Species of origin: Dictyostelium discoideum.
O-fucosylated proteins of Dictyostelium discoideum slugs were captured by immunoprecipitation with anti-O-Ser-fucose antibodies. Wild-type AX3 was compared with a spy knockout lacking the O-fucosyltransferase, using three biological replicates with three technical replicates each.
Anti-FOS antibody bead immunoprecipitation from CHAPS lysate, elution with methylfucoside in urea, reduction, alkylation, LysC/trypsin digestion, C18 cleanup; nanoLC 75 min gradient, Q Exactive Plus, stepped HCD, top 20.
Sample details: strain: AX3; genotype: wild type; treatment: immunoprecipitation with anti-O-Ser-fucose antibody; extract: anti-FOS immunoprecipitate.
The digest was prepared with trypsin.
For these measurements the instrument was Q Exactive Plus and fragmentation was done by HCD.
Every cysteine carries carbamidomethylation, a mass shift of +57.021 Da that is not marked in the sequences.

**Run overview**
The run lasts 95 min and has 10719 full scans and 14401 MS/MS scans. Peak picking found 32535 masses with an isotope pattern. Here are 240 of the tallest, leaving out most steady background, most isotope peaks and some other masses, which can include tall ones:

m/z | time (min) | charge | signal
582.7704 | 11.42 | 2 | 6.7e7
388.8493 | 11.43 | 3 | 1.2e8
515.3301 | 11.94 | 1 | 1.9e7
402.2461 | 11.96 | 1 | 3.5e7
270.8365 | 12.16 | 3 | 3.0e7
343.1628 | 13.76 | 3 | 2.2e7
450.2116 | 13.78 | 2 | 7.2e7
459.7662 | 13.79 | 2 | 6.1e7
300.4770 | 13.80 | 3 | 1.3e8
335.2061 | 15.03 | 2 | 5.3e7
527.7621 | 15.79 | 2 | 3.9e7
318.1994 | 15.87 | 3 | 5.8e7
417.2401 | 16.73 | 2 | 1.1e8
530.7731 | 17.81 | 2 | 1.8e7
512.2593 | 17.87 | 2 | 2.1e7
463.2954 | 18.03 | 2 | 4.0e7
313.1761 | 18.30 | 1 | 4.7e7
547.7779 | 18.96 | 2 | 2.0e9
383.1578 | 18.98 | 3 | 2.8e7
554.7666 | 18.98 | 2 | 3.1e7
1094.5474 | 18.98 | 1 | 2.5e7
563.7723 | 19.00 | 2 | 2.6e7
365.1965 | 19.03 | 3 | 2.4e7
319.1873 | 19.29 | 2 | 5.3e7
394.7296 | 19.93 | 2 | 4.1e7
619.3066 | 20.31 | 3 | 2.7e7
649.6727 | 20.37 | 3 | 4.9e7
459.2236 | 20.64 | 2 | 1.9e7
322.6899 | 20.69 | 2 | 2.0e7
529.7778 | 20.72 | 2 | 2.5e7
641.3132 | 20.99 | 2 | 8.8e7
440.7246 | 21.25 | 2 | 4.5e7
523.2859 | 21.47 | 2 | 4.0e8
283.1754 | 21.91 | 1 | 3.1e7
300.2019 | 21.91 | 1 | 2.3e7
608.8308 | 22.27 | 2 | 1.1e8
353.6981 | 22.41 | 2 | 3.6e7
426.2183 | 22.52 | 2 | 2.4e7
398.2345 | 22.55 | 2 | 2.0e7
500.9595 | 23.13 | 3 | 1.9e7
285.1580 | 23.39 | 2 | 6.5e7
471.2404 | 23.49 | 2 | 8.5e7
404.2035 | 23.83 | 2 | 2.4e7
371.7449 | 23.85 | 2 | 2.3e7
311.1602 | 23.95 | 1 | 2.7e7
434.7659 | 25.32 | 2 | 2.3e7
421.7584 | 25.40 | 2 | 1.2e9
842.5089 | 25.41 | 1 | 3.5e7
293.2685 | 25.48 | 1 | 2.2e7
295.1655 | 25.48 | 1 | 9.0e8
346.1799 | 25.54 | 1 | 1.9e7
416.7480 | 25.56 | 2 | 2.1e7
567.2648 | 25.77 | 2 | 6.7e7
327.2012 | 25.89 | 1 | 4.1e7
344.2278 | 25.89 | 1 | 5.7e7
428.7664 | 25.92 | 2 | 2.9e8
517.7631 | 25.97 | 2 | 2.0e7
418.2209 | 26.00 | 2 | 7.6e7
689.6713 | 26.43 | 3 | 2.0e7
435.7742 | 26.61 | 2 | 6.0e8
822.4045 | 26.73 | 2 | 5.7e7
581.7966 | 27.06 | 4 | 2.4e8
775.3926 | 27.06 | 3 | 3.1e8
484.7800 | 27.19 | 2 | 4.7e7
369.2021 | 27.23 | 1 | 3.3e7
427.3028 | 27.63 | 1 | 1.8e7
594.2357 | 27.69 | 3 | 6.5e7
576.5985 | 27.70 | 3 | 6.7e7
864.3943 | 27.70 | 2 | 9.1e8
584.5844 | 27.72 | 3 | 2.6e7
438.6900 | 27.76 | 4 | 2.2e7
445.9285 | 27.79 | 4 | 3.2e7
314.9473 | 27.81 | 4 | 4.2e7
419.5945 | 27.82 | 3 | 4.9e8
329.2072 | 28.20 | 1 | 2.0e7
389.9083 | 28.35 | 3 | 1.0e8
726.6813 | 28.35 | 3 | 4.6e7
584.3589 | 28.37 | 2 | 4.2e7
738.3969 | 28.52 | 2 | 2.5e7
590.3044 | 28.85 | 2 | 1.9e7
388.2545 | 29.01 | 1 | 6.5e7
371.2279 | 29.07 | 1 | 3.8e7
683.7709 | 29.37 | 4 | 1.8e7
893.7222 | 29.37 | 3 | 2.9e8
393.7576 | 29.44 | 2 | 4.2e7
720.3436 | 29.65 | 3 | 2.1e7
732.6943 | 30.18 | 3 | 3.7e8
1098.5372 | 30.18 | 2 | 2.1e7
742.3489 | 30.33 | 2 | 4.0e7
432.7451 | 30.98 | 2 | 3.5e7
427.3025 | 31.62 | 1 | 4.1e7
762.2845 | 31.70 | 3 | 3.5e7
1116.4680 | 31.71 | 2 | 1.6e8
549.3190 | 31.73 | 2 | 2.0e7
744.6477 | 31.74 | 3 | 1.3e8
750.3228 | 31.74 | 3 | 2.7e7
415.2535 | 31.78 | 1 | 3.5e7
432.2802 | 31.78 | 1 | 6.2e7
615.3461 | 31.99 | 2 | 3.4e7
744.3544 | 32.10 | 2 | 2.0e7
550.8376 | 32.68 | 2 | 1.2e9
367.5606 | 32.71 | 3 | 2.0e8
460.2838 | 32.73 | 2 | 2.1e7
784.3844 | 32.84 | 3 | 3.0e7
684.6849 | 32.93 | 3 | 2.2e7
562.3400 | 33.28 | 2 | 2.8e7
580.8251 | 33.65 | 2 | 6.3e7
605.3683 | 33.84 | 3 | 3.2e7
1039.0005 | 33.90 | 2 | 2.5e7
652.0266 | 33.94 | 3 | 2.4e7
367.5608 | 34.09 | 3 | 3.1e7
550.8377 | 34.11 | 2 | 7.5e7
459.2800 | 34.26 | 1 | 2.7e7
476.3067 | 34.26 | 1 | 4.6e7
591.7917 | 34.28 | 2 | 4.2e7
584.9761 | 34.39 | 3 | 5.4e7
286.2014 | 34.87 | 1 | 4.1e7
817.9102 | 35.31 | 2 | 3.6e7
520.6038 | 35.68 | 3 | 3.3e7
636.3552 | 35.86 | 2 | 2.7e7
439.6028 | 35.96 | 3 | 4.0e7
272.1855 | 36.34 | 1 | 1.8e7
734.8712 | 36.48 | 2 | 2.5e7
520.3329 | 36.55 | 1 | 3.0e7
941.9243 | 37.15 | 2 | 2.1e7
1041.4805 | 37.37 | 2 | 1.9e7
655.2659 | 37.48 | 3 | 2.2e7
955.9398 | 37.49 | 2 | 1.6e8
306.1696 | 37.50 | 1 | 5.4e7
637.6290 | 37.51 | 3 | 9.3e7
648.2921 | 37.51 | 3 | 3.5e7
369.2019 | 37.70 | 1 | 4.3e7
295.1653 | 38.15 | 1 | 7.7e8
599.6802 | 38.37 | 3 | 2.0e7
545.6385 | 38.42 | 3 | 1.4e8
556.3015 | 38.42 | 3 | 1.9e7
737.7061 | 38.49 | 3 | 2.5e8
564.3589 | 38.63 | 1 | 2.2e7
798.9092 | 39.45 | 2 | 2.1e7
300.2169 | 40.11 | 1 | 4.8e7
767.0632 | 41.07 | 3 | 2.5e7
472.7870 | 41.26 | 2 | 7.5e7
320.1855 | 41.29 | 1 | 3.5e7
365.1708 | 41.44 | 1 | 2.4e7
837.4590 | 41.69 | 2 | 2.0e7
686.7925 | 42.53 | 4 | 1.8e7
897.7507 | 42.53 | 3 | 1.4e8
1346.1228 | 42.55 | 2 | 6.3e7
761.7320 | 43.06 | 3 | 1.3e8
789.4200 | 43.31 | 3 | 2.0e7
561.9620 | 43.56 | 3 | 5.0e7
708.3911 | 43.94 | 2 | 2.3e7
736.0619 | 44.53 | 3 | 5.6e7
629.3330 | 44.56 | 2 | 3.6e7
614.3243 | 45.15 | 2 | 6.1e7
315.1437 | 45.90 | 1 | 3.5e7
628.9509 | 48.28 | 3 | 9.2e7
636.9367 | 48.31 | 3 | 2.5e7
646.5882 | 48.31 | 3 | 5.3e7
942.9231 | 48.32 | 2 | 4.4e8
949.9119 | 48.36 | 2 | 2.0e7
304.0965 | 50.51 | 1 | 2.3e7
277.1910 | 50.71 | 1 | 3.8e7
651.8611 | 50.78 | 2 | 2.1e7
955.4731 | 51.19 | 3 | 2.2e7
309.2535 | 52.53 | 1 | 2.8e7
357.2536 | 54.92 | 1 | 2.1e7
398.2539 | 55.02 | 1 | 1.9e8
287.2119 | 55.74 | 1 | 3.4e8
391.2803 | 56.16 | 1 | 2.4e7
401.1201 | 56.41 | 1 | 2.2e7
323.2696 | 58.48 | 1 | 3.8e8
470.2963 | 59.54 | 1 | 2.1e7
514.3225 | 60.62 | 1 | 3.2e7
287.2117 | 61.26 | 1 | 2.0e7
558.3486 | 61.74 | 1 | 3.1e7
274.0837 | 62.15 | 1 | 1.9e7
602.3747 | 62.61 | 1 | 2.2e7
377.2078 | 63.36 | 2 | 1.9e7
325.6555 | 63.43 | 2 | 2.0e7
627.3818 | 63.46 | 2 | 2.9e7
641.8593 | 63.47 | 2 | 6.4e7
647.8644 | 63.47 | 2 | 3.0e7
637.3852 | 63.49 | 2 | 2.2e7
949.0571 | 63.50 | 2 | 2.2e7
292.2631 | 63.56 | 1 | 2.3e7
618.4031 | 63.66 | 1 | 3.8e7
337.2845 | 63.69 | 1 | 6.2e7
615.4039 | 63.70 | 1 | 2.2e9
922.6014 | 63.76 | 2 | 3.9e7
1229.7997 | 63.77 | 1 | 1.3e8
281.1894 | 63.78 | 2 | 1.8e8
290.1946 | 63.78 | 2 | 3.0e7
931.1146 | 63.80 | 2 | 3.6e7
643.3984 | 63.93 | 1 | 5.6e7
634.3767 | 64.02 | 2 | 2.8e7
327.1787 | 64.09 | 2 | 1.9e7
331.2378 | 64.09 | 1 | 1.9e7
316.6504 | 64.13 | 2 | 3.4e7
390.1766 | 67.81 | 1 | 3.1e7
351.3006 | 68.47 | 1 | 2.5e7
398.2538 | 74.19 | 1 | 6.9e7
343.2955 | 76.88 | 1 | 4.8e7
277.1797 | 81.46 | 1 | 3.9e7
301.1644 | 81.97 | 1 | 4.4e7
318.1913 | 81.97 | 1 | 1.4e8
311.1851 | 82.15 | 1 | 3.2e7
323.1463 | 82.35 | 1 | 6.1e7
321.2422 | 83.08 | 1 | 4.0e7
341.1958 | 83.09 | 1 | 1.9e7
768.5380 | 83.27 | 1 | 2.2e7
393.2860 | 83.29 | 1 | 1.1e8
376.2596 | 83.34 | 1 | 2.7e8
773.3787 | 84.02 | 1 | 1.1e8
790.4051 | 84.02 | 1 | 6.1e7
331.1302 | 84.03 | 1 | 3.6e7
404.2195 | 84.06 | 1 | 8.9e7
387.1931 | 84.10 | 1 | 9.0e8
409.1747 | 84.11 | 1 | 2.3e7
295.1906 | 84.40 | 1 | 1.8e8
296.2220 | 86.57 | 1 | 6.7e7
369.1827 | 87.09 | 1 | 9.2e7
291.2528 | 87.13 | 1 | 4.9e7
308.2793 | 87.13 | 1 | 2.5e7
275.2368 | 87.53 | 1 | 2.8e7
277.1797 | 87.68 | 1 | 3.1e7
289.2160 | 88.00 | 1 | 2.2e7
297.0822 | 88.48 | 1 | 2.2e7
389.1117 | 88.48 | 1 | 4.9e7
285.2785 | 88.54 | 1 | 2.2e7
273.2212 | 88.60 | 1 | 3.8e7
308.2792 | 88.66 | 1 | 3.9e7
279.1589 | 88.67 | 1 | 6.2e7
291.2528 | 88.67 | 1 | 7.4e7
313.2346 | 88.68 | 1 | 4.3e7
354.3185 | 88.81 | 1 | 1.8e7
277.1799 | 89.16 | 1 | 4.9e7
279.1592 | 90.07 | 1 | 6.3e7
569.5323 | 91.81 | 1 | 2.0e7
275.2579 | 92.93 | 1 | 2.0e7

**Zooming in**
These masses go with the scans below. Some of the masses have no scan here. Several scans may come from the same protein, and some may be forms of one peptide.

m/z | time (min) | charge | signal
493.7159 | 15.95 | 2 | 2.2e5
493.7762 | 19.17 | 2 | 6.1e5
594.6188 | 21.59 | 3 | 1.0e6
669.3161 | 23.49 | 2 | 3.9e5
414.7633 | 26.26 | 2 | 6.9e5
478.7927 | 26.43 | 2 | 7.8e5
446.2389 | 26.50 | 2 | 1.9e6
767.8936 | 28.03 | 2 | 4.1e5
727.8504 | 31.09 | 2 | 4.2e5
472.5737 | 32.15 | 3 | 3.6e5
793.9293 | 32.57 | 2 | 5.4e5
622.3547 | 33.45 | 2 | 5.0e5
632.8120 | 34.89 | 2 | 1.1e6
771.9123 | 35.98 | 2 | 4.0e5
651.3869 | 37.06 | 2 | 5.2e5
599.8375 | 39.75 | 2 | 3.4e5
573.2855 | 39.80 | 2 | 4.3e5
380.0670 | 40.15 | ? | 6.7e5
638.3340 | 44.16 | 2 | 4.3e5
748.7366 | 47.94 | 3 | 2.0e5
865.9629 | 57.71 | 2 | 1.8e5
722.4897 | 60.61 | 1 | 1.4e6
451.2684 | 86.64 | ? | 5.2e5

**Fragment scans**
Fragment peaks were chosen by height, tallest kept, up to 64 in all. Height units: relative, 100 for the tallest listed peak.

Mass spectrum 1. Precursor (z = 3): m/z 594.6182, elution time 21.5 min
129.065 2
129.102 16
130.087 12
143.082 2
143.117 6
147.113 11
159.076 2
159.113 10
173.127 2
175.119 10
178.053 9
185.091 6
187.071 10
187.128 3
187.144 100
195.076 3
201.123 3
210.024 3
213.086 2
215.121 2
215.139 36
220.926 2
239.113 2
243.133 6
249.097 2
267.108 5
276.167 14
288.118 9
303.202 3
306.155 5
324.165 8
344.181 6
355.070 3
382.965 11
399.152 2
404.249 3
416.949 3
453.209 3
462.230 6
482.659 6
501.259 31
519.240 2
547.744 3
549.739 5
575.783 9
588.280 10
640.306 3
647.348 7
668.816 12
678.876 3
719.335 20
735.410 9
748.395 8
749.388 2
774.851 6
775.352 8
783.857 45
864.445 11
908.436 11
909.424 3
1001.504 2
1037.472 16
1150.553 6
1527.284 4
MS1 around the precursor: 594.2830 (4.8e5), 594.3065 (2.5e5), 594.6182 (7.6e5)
Assigned peaks:
ion	m/z
y1	175.119
y2	276.167
y4	462.230
y6	647.348
y7	748.395
y8	908.436
y9	1037.472
y9²⁺	519.240
y10	1150.553
y10²⁺	575.783
y11²⁺	640.306
y12²⁺	668.816
y13²⁺	719.335
y14²⁺	783.857
b2	215.139
b3	344.181
y14-H2O²⁺	774.851
y14-NH3²⁺	775.352
a2	187.144
precursor-H2O³⁺	588.280
internal TG	159.076
internal GE	187.071
internal LE	243.133
internal ETG	288.118
Rank 1: TLETGEIECTGKGETR picked at isotope +1 - secure

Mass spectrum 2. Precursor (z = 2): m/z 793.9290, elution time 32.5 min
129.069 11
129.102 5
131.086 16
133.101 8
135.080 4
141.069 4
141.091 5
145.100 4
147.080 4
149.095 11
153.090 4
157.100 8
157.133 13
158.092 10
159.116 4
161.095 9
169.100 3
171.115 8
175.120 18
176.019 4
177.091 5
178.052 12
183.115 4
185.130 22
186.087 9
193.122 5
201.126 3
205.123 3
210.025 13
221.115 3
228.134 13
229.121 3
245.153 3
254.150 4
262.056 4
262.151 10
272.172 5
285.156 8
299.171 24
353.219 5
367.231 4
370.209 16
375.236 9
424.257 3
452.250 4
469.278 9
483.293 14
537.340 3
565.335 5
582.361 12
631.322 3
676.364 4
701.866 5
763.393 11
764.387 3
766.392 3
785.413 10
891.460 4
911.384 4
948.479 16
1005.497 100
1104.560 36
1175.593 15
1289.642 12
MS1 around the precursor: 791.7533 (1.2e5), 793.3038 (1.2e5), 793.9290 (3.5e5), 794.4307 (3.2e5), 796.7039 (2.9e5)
Assigned peaks:
ion	m/z
y1	175.120
y2	262.151
y3	375.236
y6	676.364
y7	763.393
y8	891.460
y9	948.479
y10	1005.497
y11	1104.560
y12	1175.593
y13	1289.642
y14²⁺	701.866
b2	185.130
b5	483.293
b6	582.361
y1-NH3	158.092
b6-NH3	565.335
a2	157.133
precursor-NH3²⁺	785.413
internal AV	171.115
internal NA	186.087
internal LN	228.134
internal NAV	285.156
internal ALN	299.171
internal ALNA	370.209
Rank 1: LALNAVGGQSATELSR - secure

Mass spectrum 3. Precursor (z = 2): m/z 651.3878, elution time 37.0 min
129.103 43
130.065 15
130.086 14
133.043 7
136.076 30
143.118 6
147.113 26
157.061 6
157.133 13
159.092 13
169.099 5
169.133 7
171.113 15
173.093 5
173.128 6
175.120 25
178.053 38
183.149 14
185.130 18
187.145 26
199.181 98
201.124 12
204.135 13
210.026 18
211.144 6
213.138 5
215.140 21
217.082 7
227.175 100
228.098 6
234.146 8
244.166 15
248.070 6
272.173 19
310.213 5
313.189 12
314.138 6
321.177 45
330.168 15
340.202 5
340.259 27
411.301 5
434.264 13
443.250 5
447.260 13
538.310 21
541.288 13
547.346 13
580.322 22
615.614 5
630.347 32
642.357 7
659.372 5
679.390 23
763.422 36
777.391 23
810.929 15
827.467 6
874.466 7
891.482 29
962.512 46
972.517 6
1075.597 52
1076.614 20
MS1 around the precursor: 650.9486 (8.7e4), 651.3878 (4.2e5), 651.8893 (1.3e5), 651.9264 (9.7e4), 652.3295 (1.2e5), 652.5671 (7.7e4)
Assigned peaks:
ion	m/z
y1	147.113
y2	234.146
y3	321.177
y4	434.264
y5	547.346
y7	763.422
y8	891.482
y9	962.512
y10	1075.597
y10²⁺	538.310
b2	227.175
b3	340.259
b4	411.301
y1-H2O	129.103
y1-NH3	130.086
y6-NH3	659.372
y8-NH3	874.466
a2	199.181
internal LA-CO	157.133
internal IS-CO	173.128
internal LA	185.130
internal IS	201.124
internal SE	217.082
internal LAQ	313.189
internal SEL	330.168
internal SELI	443.250
Rank 1: LLLAQSELISSK - secure

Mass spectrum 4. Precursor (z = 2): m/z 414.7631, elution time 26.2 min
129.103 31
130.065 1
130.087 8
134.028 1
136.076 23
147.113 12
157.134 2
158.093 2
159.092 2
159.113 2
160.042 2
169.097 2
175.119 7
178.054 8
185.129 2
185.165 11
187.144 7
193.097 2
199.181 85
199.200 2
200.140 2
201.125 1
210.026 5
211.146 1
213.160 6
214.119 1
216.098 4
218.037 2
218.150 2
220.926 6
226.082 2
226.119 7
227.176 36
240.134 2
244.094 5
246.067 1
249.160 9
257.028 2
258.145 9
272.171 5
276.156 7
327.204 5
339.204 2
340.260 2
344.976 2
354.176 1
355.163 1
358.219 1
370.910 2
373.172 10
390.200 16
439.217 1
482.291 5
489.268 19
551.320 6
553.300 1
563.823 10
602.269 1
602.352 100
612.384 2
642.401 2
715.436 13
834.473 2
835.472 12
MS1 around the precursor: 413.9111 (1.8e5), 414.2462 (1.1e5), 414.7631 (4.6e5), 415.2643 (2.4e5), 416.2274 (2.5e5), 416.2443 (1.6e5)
Assigned peaks:
ion	m/z
y1	147.113
y2	276.156
y3	390.200
y4	489.268
y5	602.352
y6	715.436
y6²⁺	358.219
b2	227.176
b3	340.260
y1-H2O	129.103
y1-NH3	130.087
y2-H2O	258.145
y3-NH3	373.172
a2	199.181
internal LV-CO	185.165
internal LV	213.160
internal VN	214.119
internal NE-CO	216.098
internal NE-H2O	226.082
internal NE	244.094
internal LVN	327.204
Rank 1: LILVNEK - probable

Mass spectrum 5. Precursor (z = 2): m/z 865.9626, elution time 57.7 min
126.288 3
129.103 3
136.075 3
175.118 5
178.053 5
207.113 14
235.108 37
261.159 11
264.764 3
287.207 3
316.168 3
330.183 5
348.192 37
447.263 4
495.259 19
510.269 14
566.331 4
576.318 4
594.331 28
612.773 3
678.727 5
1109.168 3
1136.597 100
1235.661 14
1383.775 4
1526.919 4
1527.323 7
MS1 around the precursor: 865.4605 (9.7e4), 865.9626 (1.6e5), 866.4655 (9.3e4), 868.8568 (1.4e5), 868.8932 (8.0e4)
Assigned peaks:
ion	m/z
y1	175.118
y4	510.269
y10	1136.597
y11	1235.661
b2	235.108
b3	348.192
b4	495.259
b5	594.331
b3-H2O	330.183
b5-H2O	576.318
a2	207.113
a5	566.331
internal FI	261.159
Rank 1: SFIFVPTSIIDTFSR picked at isotope +1 - probable

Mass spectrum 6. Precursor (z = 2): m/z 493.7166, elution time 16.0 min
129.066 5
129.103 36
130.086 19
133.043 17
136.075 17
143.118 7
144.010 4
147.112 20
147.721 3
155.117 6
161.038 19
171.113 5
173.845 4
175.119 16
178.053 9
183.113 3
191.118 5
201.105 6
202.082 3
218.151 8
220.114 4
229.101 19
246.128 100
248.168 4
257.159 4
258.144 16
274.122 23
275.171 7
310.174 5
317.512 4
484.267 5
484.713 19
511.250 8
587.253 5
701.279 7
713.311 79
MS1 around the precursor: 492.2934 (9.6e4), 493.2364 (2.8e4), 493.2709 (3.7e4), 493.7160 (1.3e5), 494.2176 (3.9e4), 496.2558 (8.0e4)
Assigned peaks:
ion	m/z
y1	147.112
y2	310.174
y4	511.250
y6	713.311
b2	274.122
y1-H2O	129.103
y1-NH3	130.086
a1	133.043
a2	246.128
precursor-H2O²⁺	484.713
internal NS	202.082
Imm-Y	136.075
Rank 1: CISDNSYK - favoured

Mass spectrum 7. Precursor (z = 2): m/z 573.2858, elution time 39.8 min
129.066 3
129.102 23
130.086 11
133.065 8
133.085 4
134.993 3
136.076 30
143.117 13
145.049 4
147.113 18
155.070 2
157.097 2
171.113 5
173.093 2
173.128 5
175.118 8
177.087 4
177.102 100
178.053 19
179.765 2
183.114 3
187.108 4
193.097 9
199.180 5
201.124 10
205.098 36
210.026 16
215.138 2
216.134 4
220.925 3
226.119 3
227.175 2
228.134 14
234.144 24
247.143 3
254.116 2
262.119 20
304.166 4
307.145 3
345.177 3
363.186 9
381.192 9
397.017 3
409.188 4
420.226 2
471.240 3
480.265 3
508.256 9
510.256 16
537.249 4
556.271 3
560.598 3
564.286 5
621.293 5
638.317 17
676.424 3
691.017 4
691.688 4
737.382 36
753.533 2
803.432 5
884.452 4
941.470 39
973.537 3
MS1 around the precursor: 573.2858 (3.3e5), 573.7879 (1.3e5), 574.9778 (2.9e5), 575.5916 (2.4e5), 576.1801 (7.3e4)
Assigned peaks:
ion	m/z
y1	147.113
y2	234.144
y3	363.186
y4	510.256
y5	638.317
y6	737.382
y7	884.452
y8	941.470
y8²⁺	471.240
b2	205.098
b3	262.119
b4	409.188
b5	508.256
y1-H2O	129.102
y1-NH3	130.086
y2-H2O	216.134
y3-H2O	345.177
y5-NH3	621.293
a2	177.102
a4	381.192
precursor-H2O²⁺	564.286
internal VQ	228.134
internal FV	247.143
internal GFV	304.166
Rank 1: GFGFVQFESK - secure

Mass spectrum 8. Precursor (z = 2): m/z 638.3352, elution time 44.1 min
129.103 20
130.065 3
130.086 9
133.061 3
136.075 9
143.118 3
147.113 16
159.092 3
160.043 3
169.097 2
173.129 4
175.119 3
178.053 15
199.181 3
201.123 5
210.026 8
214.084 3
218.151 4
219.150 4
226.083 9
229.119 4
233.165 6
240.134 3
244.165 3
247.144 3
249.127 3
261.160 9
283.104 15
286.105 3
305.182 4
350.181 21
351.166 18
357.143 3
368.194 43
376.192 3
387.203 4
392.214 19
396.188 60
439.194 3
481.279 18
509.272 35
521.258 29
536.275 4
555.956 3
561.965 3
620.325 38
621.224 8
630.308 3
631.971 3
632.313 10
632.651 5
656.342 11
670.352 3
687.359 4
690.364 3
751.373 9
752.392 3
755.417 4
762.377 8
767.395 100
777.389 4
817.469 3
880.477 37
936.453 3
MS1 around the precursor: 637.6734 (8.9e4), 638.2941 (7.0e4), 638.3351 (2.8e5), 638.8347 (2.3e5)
Assigned peaks:
ion	m/z
y1	147.113
y2	218.151
y3	305.182
y4	392.214
y5	521.258
y6	620.325
y7	767.395
y8	880.477
b2	226.083
b3	283.104
b4	396.188
b5	509.272
b6	656.342
b7	755.417
y1-H2O	129.103
y1-NH3	130.086
y2-NH3	201.123
a4	368.194
a5	481.279
internal FV-CO	219.150
internal VE	229.119
internal IF-CO	233.165
internal FV	247.144
internal IF	261.160
Rank 1: (-17.03)-QNGLIFVESSAK - secure

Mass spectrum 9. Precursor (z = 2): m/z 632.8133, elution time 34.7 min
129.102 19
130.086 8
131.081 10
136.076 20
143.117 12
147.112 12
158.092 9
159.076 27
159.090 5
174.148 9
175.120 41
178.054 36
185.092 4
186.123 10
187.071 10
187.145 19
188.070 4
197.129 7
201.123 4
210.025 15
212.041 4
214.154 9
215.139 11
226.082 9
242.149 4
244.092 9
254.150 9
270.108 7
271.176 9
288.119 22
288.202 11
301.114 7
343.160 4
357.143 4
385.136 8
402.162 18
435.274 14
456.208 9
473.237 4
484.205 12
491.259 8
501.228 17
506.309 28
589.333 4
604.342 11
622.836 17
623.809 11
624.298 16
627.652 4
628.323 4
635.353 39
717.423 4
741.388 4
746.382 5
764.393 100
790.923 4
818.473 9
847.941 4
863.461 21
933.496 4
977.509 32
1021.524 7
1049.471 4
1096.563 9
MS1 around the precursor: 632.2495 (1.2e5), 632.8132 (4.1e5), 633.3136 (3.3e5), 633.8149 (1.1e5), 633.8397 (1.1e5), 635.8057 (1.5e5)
Assigned peaks:
ion	m/z
y1	175.120
y2	288.202
y3	435.274
y4	506.309
y5	635.353
y6	764.393
y7	863.461
y8	977.509
b2	159.076
b3	288.119
b4	402.162
b5	501.228
y1-NH3	158.092
y2-NH3	271.176
y6-H2O	746.382
b3-H2O	270.108
b4-NH3	385.136
b5-NH3	484.205
a2	131.081
a5	473.237
precursor-H2O²⁺	623.809
precursor-NH3²⁺	624.298
internal GE	187.071
internal EN-H2O	226.082
internal EN	244.092
internal GEN	301.114
internal ENV	343.160
Rank 1: TGENVEEAFLR - secure

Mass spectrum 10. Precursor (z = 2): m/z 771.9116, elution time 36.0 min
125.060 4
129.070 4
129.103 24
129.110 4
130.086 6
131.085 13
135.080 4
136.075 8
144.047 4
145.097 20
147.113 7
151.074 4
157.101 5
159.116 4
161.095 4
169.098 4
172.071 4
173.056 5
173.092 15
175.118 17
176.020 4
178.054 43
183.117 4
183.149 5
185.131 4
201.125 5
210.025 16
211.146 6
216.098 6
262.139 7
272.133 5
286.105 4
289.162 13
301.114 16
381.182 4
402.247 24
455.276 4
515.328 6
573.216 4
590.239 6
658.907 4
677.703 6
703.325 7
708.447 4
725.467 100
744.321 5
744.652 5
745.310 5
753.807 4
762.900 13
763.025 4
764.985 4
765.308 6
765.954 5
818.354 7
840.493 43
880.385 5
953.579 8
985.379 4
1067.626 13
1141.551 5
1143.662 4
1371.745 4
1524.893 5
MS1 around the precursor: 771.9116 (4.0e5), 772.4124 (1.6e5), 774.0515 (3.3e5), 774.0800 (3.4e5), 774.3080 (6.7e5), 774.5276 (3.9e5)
Assigned peaks:
ion	m/z
y1	175.118
y2	289.162
y3	402.247
y4	515.328
y6	725.467
y7	840.493
y8	953.579
y9	1067.626
b2	173.092
b6	590.239
b7	703.325
b8	818.354
y2-NH3	272.133
y6-NH3	708.447
b6-NH3	573.216
a2	145.097
precursor-H2O²⁺	762.900
internal PI-CO	183.149
internal PI	211.146
internal TN	216.098
Rank 1: TASDTNIDPIILNR - secure

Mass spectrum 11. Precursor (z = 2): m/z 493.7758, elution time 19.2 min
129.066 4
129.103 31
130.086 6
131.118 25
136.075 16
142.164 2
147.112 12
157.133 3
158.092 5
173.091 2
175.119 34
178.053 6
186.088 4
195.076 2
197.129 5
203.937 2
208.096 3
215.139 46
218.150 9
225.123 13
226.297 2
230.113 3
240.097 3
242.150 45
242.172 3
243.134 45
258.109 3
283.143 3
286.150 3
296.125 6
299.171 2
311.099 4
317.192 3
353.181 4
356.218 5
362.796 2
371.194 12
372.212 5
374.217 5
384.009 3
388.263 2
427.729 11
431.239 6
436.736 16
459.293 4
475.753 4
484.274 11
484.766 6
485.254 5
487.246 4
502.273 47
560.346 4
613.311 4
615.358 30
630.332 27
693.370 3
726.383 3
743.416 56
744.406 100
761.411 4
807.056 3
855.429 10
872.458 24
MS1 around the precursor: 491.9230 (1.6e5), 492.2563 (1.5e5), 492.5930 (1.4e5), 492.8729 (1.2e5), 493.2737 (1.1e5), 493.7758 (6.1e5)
Assigned peaks:
ion	m/z
y1	175.119
y3	374.217
y4	502.273
y5	630.332
y6	743.416
y6²⁺	372.212
y7	872.458
y7²⁺	436.736
b2	243.134
b3	356.218
b4	484.274
y1-NH3	158.092
y2-NH3	286.150
y5-NH3	613.311
y6-NH3	726.383
y7-NH3	855.429
y7-H2O²⁺	427.729
b2-H2O	225.123
a2	215.139
precursor-NH3²⁺	484.766
internal LQ	242.150
internal ELQ-H2O	353.181
internal ELQ	371.194
Rank 1: IELQQAQR picked at isotope +1 - secure

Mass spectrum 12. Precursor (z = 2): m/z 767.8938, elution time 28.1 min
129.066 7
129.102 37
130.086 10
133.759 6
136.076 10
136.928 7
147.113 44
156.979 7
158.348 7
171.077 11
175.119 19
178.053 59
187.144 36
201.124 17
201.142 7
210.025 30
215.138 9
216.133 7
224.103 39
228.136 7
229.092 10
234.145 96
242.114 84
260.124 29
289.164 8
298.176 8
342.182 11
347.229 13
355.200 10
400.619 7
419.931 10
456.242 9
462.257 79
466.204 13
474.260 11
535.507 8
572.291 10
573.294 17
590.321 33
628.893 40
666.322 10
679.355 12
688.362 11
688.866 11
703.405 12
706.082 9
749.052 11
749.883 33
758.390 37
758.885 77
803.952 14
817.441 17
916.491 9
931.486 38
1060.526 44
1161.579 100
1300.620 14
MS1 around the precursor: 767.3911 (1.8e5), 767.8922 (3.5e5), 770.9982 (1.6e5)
Assigned peaks:
ion	m/z
y1	147.113
y2	234.145
y3	347.229
y4	462.257
y5	590.321
y6	703.405
y7	817.441
y8	931.486
y9	1060.526
y10	1161.579
y12²⁺	688.362
b3	260.124
b5	474.260
b12	1300.620
y1-H2O	129.102
y1-NH3	130.086
y2-H2O	216.133
y5-NH3	573.294
y10-H2O²⁺	572.291
y12-H2O²⁺	679.355
b3-H2O	242.114
b4-H2O	355.200
b5-H2O	456.242
precursor-H2O²⁺	758.390
precursor-NH3²⁺	758.885
internal TL-CO	187.144
internal IS	201.124
internal TL	215.138
internal NI	228.136
internal NN	229.092
y12²⁺ isotope	688.866
Rank 1: ASTLTENNIQDISK picked at isotope +1 - secure

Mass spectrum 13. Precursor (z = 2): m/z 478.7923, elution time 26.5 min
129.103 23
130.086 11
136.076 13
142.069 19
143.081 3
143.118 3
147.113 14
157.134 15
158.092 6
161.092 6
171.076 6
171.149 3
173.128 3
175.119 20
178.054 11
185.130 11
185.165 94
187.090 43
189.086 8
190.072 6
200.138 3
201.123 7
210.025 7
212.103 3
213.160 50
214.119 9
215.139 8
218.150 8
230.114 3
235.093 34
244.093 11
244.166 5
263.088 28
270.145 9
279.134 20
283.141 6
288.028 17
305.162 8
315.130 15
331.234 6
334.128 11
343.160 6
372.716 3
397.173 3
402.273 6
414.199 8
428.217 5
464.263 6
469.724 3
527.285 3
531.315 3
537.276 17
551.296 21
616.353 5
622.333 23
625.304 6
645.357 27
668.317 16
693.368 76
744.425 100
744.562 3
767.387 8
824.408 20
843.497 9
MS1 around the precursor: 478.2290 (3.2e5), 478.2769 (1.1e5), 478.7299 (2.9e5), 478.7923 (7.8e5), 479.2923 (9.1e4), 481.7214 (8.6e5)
Assigned peaks:
ion	m/z
y1	147.113
y2	218.150
y3	331.234
y4	402.273
y5	531.315
y6	645.357
y7	744.425
y7²⁺	372.716
y8	843.497
b2	213.160
y1-H2O	129.103
y1-NH3	130.086
y2-H2O	200.138
y2-NH3	201.123
a2	185.165
internal NEA	315.130
internal VNE	343.160
internal VNEA	414.199
internal NEAL	428.217
Rank 1: LVVNEALAK - secure
Probable co-eluting peptide: MMAASAAFR [z=2] - y1 175.119, b2 263.088, b3 334.128, y4 464.263, y5 551.296, y6 622.333, y7 693.368, y8 824.408

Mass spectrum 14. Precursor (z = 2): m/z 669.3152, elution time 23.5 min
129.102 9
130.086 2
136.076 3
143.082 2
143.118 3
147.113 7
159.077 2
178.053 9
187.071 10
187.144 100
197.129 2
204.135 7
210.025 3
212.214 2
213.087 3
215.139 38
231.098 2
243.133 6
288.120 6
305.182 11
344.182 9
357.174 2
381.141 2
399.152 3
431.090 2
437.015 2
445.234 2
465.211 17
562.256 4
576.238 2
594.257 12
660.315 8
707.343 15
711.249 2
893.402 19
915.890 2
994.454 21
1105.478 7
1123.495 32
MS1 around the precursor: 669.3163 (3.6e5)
Assigned peaks:
ion	m/z
y1	147.113
y2	204.135
y3	305.182
y4	465.211
y5	594.257
y6	707.343
y8	893.402
y9	994.454
y10	1123.495
y10²⁺	562.256
b2	215.139
b3	344.182
b4	445.234
y1-H2O	129.102
y1-NH3	130.086
y5-H2O	576.238
y10-H2O	1105.478
b2-H2O	197.129
a2	187.144
precursor-H2O²⁺	660.315
internal TG	159.077
internal GE	187.071
internal ET-H2O	213.087
internal ET	231.098
internal LE	243.133
internal ETG	288.120
Rank 1: TLETGEIECTGK - secure

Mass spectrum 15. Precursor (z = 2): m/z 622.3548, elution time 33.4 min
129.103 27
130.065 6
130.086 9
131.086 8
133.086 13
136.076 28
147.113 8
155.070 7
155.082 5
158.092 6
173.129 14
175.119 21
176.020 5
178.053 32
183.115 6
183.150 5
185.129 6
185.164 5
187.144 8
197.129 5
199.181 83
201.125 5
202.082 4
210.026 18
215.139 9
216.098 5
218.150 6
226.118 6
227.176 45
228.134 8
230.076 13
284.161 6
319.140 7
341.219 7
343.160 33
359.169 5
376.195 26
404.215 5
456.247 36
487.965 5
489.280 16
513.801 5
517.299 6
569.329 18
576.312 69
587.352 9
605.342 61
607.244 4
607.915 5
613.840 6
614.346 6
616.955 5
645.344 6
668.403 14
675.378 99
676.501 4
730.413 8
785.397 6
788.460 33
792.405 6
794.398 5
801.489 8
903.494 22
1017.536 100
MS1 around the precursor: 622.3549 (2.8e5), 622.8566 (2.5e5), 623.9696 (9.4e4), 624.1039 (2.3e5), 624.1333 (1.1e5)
Assigned peaks:
ion	m/z
y1	175.119
y3	376.195
y4	489.280
y5	576.312
y6	675.378
y7	788.460
y8	903.494
y9	1017.536
b2	227.176
b3	341.219
b4	456.247
b5	569.329
b6	668.403
y1-NH3	158.092
y3-NH3	359.169
a2	199.181
precursor-NH3²⁺	613.840
internal SI-CO	173.129
internal SI-H2O	183.115
internal SI	201.125
internal SN	202.082
internal IN	228.134
internal ND	230.076
internal IND	343.160
precursor-NH3²⁺ isotope	614.346
Rank 1: IINDIVSISNR - secure

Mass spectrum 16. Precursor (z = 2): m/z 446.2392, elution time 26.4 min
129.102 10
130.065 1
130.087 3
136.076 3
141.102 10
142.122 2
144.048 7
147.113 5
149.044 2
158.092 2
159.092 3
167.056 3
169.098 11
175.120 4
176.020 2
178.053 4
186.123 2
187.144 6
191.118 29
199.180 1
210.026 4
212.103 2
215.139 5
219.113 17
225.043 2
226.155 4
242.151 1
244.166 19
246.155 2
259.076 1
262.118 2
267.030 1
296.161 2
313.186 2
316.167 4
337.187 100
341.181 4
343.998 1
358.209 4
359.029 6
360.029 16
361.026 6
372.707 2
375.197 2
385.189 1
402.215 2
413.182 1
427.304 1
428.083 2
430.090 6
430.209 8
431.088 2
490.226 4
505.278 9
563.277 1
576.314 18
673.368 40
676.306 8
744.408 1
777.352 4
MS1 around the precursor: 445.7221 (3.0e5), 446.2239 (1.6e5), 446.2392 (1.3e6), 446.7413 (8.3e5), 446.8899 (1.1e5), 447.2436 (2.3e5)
Assigned peaks:
ion	m/z
y1	147.113
y2	244.166
y3	358.209
y4	505.278
y5	576.314
y6	673.368
y6²⁺	337.187
y7	744.408
y7²⁺	372.707
b2	219.113
b3	316.167
y1-H2O	129.102
y1-NH3	130.087
y2-H2O	226.155
y3-NH3	341.181
a2	191.118
internal AP-CO	141.102
internal AP	169.098
internal NP	212.103
internal FN	262.118
internal PAFN	430.209
Rank 1: FAPAFNPK - secure

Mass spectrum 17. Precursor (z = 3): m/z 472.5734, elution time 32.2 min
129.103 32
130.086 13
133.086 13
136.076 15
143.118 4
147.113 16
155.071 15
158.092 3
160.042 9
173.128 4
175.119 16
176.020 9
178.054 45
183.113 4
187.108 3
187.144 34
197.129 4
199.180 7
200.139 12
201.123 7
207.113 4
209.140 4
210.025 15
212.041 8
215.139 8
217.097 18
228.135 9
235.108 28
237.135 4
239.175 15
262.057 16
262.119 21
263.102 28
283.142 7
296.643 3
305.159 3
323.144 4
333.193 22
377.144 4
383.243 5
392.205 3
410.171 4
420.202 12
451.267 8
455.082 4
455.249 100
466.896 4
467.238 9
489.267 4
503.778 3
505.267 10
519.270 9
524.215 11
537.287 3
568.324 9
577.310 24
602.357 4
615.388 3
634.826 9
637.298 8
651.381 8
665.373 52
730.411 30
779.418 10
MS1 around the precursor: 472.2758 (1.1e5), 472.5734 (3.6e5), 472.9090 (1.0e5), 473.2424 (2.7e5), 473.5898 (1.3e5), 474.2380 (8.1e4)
Assigned peaks:
ion	m/z
y1	147.113
y3	383.243
y5	568.324
y6	665.373
y6²⁺	333.193
y7	779.418
y9²⁺	503.778
y10²⁺	577.310
y11²⁺	634.826
b2	263.102
b3	410.171
b4	524.215
b5	637.298
y1-H2O	129.103
y1-NH3	130.086
a2	235.108
precursor-NH3³⁺	466.896
internal PGQ	283.142
internal GQH	323.144
internal DFN	377.144
internal PGQH	420.202
internal PGQHV	519.270
Rank 1: FDFNINPGQHVK - secure

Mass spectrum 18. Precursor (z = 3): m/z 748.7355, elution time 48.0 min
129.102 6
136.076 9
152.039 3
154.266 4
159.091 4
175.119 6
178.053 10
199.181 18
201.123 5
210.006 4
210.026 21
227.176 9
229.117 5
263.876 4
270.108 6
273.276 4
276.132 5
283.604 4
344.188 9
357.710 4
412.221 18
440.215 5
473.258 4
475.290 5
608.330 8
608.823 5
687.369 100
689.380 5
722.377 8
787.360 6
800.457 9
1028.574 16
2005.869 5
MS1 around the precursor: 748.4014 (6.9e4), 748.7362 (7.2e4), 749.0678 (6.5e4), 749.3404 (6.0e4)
Assigned peaks:
ion	m/z
y5	475.290
y7	687.369
y7²⁺	344.188
y8	800.457
y10	1028.574
b2	227.176
y1-H2O	129.102
y4-NH3²⁺	201.123
a2	199.181
internal DL	229.117
internal PDG	270.108
internal PDGGI	440.215
Rank 1: LIFQSVQEGNVDLIPDGGITK picked at isotope +1 - probable

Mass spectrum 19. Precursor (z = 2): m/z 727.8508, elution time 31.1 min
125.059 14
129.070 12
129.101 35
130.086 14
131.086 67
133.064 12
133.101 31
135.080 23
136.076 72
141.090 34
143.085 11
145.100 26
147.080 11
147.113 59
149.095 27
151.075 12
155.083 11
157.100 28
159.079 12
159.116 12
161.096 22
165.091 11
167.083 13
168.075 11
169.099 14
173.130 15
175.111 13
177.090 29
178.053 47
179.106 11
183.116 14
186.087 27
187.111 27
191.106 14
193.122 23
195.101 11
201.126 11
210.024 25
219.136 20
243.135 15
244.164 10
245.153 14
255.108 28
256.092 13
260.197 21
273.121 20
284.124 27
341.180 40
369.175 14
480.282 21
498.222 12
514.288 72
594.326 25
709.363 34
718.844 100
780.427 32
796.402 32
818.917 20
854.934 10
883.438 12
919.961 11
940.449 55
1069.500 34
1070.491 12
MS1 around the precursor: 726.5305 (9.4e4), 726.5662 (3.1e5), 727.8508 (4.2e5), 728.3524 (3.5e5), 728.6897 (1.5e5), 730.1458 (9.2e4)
Assigned peaks:
ion	m/z
y1	147.113
y2	260.197
y4	480.282
y5	594.326
y7	780.427
y8	940.449
y9	1069.500
b2	186.087
b3	273.121
y1-H2O	129.101
y1-NH3	130.086
b2-H2O	168.075
b3-H2O	255.108
b3-NH3	256.092
b4-NH3	369.175
b5-NH3	498.222
precursor-H2O²⁺	718.844
Imm-Y	136.076
Rank 1: QGSLECSVNGYIK - secure

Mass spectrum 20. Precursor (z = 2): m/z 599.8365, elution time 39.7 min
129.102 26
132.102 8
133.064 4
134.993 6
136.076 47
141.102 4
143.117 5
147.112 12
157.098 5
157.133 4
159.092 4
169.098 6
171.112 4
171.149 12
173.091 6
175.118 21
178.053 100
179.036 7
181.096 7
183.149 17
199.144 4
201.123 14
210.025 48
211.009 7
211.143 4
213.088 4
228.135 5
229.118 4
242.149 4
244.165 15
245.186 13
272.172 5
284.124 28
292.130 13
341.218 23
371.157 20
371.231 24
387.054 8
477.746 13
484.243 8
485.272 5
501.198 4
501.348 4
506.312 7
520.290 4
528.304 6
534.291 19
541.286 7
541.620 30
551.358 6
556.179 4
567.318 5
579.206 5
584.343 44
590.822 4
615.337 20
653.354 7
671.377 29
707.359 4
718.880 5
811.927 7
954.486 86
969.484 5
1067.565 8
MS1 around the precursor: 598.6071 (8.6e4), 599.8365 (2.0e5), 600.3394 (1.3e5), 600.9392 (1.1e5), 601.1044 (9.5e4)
Assigned peaks:
ion	m/z
y1	132.102
y2	245.186
y5	528.304
y6	615.337
b4	485.272
b5	584.343
b6	671.377
b9	954.486
b9²⁺	477.746
b10	1067.565
b10²⁺	534.291
b5-NH3	567.318
b6-H2O	653.354
precursor-H2O²⁺	590.822
internal PAD	284.124
internal SPAD	371.157
Rank 1: KENLVSPADIL - secure

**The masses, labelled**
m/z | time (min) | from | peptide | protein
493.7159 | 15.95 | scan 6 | CISDNSYK (uncertain) | Uncharacterized protein (Q55F46), if the peptide is right
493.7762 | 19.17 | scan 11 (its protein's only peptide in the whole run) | IELQQAQR picked at isotope +1 | AAA ATPase domain-containing protein (Q54I27) (rests on one peptide)
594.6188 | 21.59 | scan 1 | TLETGEIECTGKGETR picked at isotope +1 | Uncharacterized protein (Q55F46)
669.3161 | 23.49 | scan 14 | TLETGEIECTGK | Uncharacterized protein (Q55F46)
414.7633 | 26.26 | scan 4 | LILVNEK | Uncharacterized protein (Q54FF8)
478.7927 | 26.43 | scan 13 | LVVNEALAK | RRM domain-containing protein (Q86I71)
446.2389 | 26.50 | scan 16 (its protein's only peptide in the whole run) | FAPAFNPK | Transmembrane protein (Q55GI0) (rests on one peptide)
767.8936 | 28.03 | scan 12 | ASTLTENNIQDISK picked at isotope +1 | Uncharacterized protein (Q54E39)
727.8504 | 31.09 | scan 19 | QGSLECSVNGYIK | Uncharacterized protein (Q55F46)
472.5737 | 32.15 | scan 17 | FDFNINPGQHVK | phosphatidylserine decarboxylase (C7FZZ8)
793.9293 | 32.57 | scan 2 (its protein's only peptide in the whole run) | LALNAVGGQSATELSR | mecr (rests on one peptide)
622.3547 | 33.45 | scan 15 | IINDIVSISNR | Uncharacterized protein (Q54E39)
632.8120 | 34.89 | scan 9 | TGENVEEAFLR | rab14
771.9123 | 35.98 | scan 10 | TASDTNIDPIILNR | Uncharacterized protein (Q54E39)
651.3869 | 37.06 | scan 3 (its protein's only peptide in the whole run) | LLLAQSELISSK | Band 7 domain-containing protein (Q54F95) (rests on one peptide)
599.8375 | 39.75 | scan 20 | KENLVSPADIL | Uncharacterized protein (Q54FF8)
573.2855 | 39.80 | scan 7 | GFGFVQFESK | RRM domain-containing protein (Q86I71)
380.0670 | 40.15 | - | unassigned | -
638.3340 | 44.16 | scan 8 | (-17.03)-QNGLIFVESSAK | rab14
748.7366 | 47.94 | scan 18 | LIFQSVQEGNVDLIPDGGITK picked at isotope +1 | rab14
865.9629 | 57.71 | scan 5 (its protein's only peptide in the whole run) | SFIFVPTSIIDTFSR picked at isotope +1 | Band 7 domain-containing protein (Q54F95) (rests on one peptide)
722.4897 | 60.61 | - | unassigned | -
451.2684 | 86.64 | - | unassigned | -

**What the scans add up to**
- Scans 1, 14 and 19: 3 peptides of Uncharacterized protein (DDB_G0268640, Q55F46). These scans cover residues 703-718 and 733-745 of its 784 residues. Scan 6 may belong here too.
- Scans 3 and 5: 2 peptides of Band 7 domain-containing protein (DDB_G0290995, Q54F95). These scans cover residues 208-219 and 253-267 of its 302 residues.
- Scans 4 and 20: 2 peptides of Uncharacterized protein (DDB_G0290885, Q54FF8). These scans cover residues 62-68 and 170-180 of its 180 residues.
- Scans 7 and 13: 2 peptides of RRM domain-containing protein (DDB_G0275027, Q86I71). These scans cover residues 46-55 and 73-81 of its 91 residues.
- Scans 8, 9 and 18: 3 peptides of Ras-related protein Rab-14 (rab14, P36410). These scans cover residues 142-164 and 168-188 of its 206 residues.
- Scans 10, 12 and 15: 3 peptides of Uncharacterized protein (DDB_G0291818, Q54E39). These scans cover residues 99-109, 254-267 and 424-437 of its 658 residues.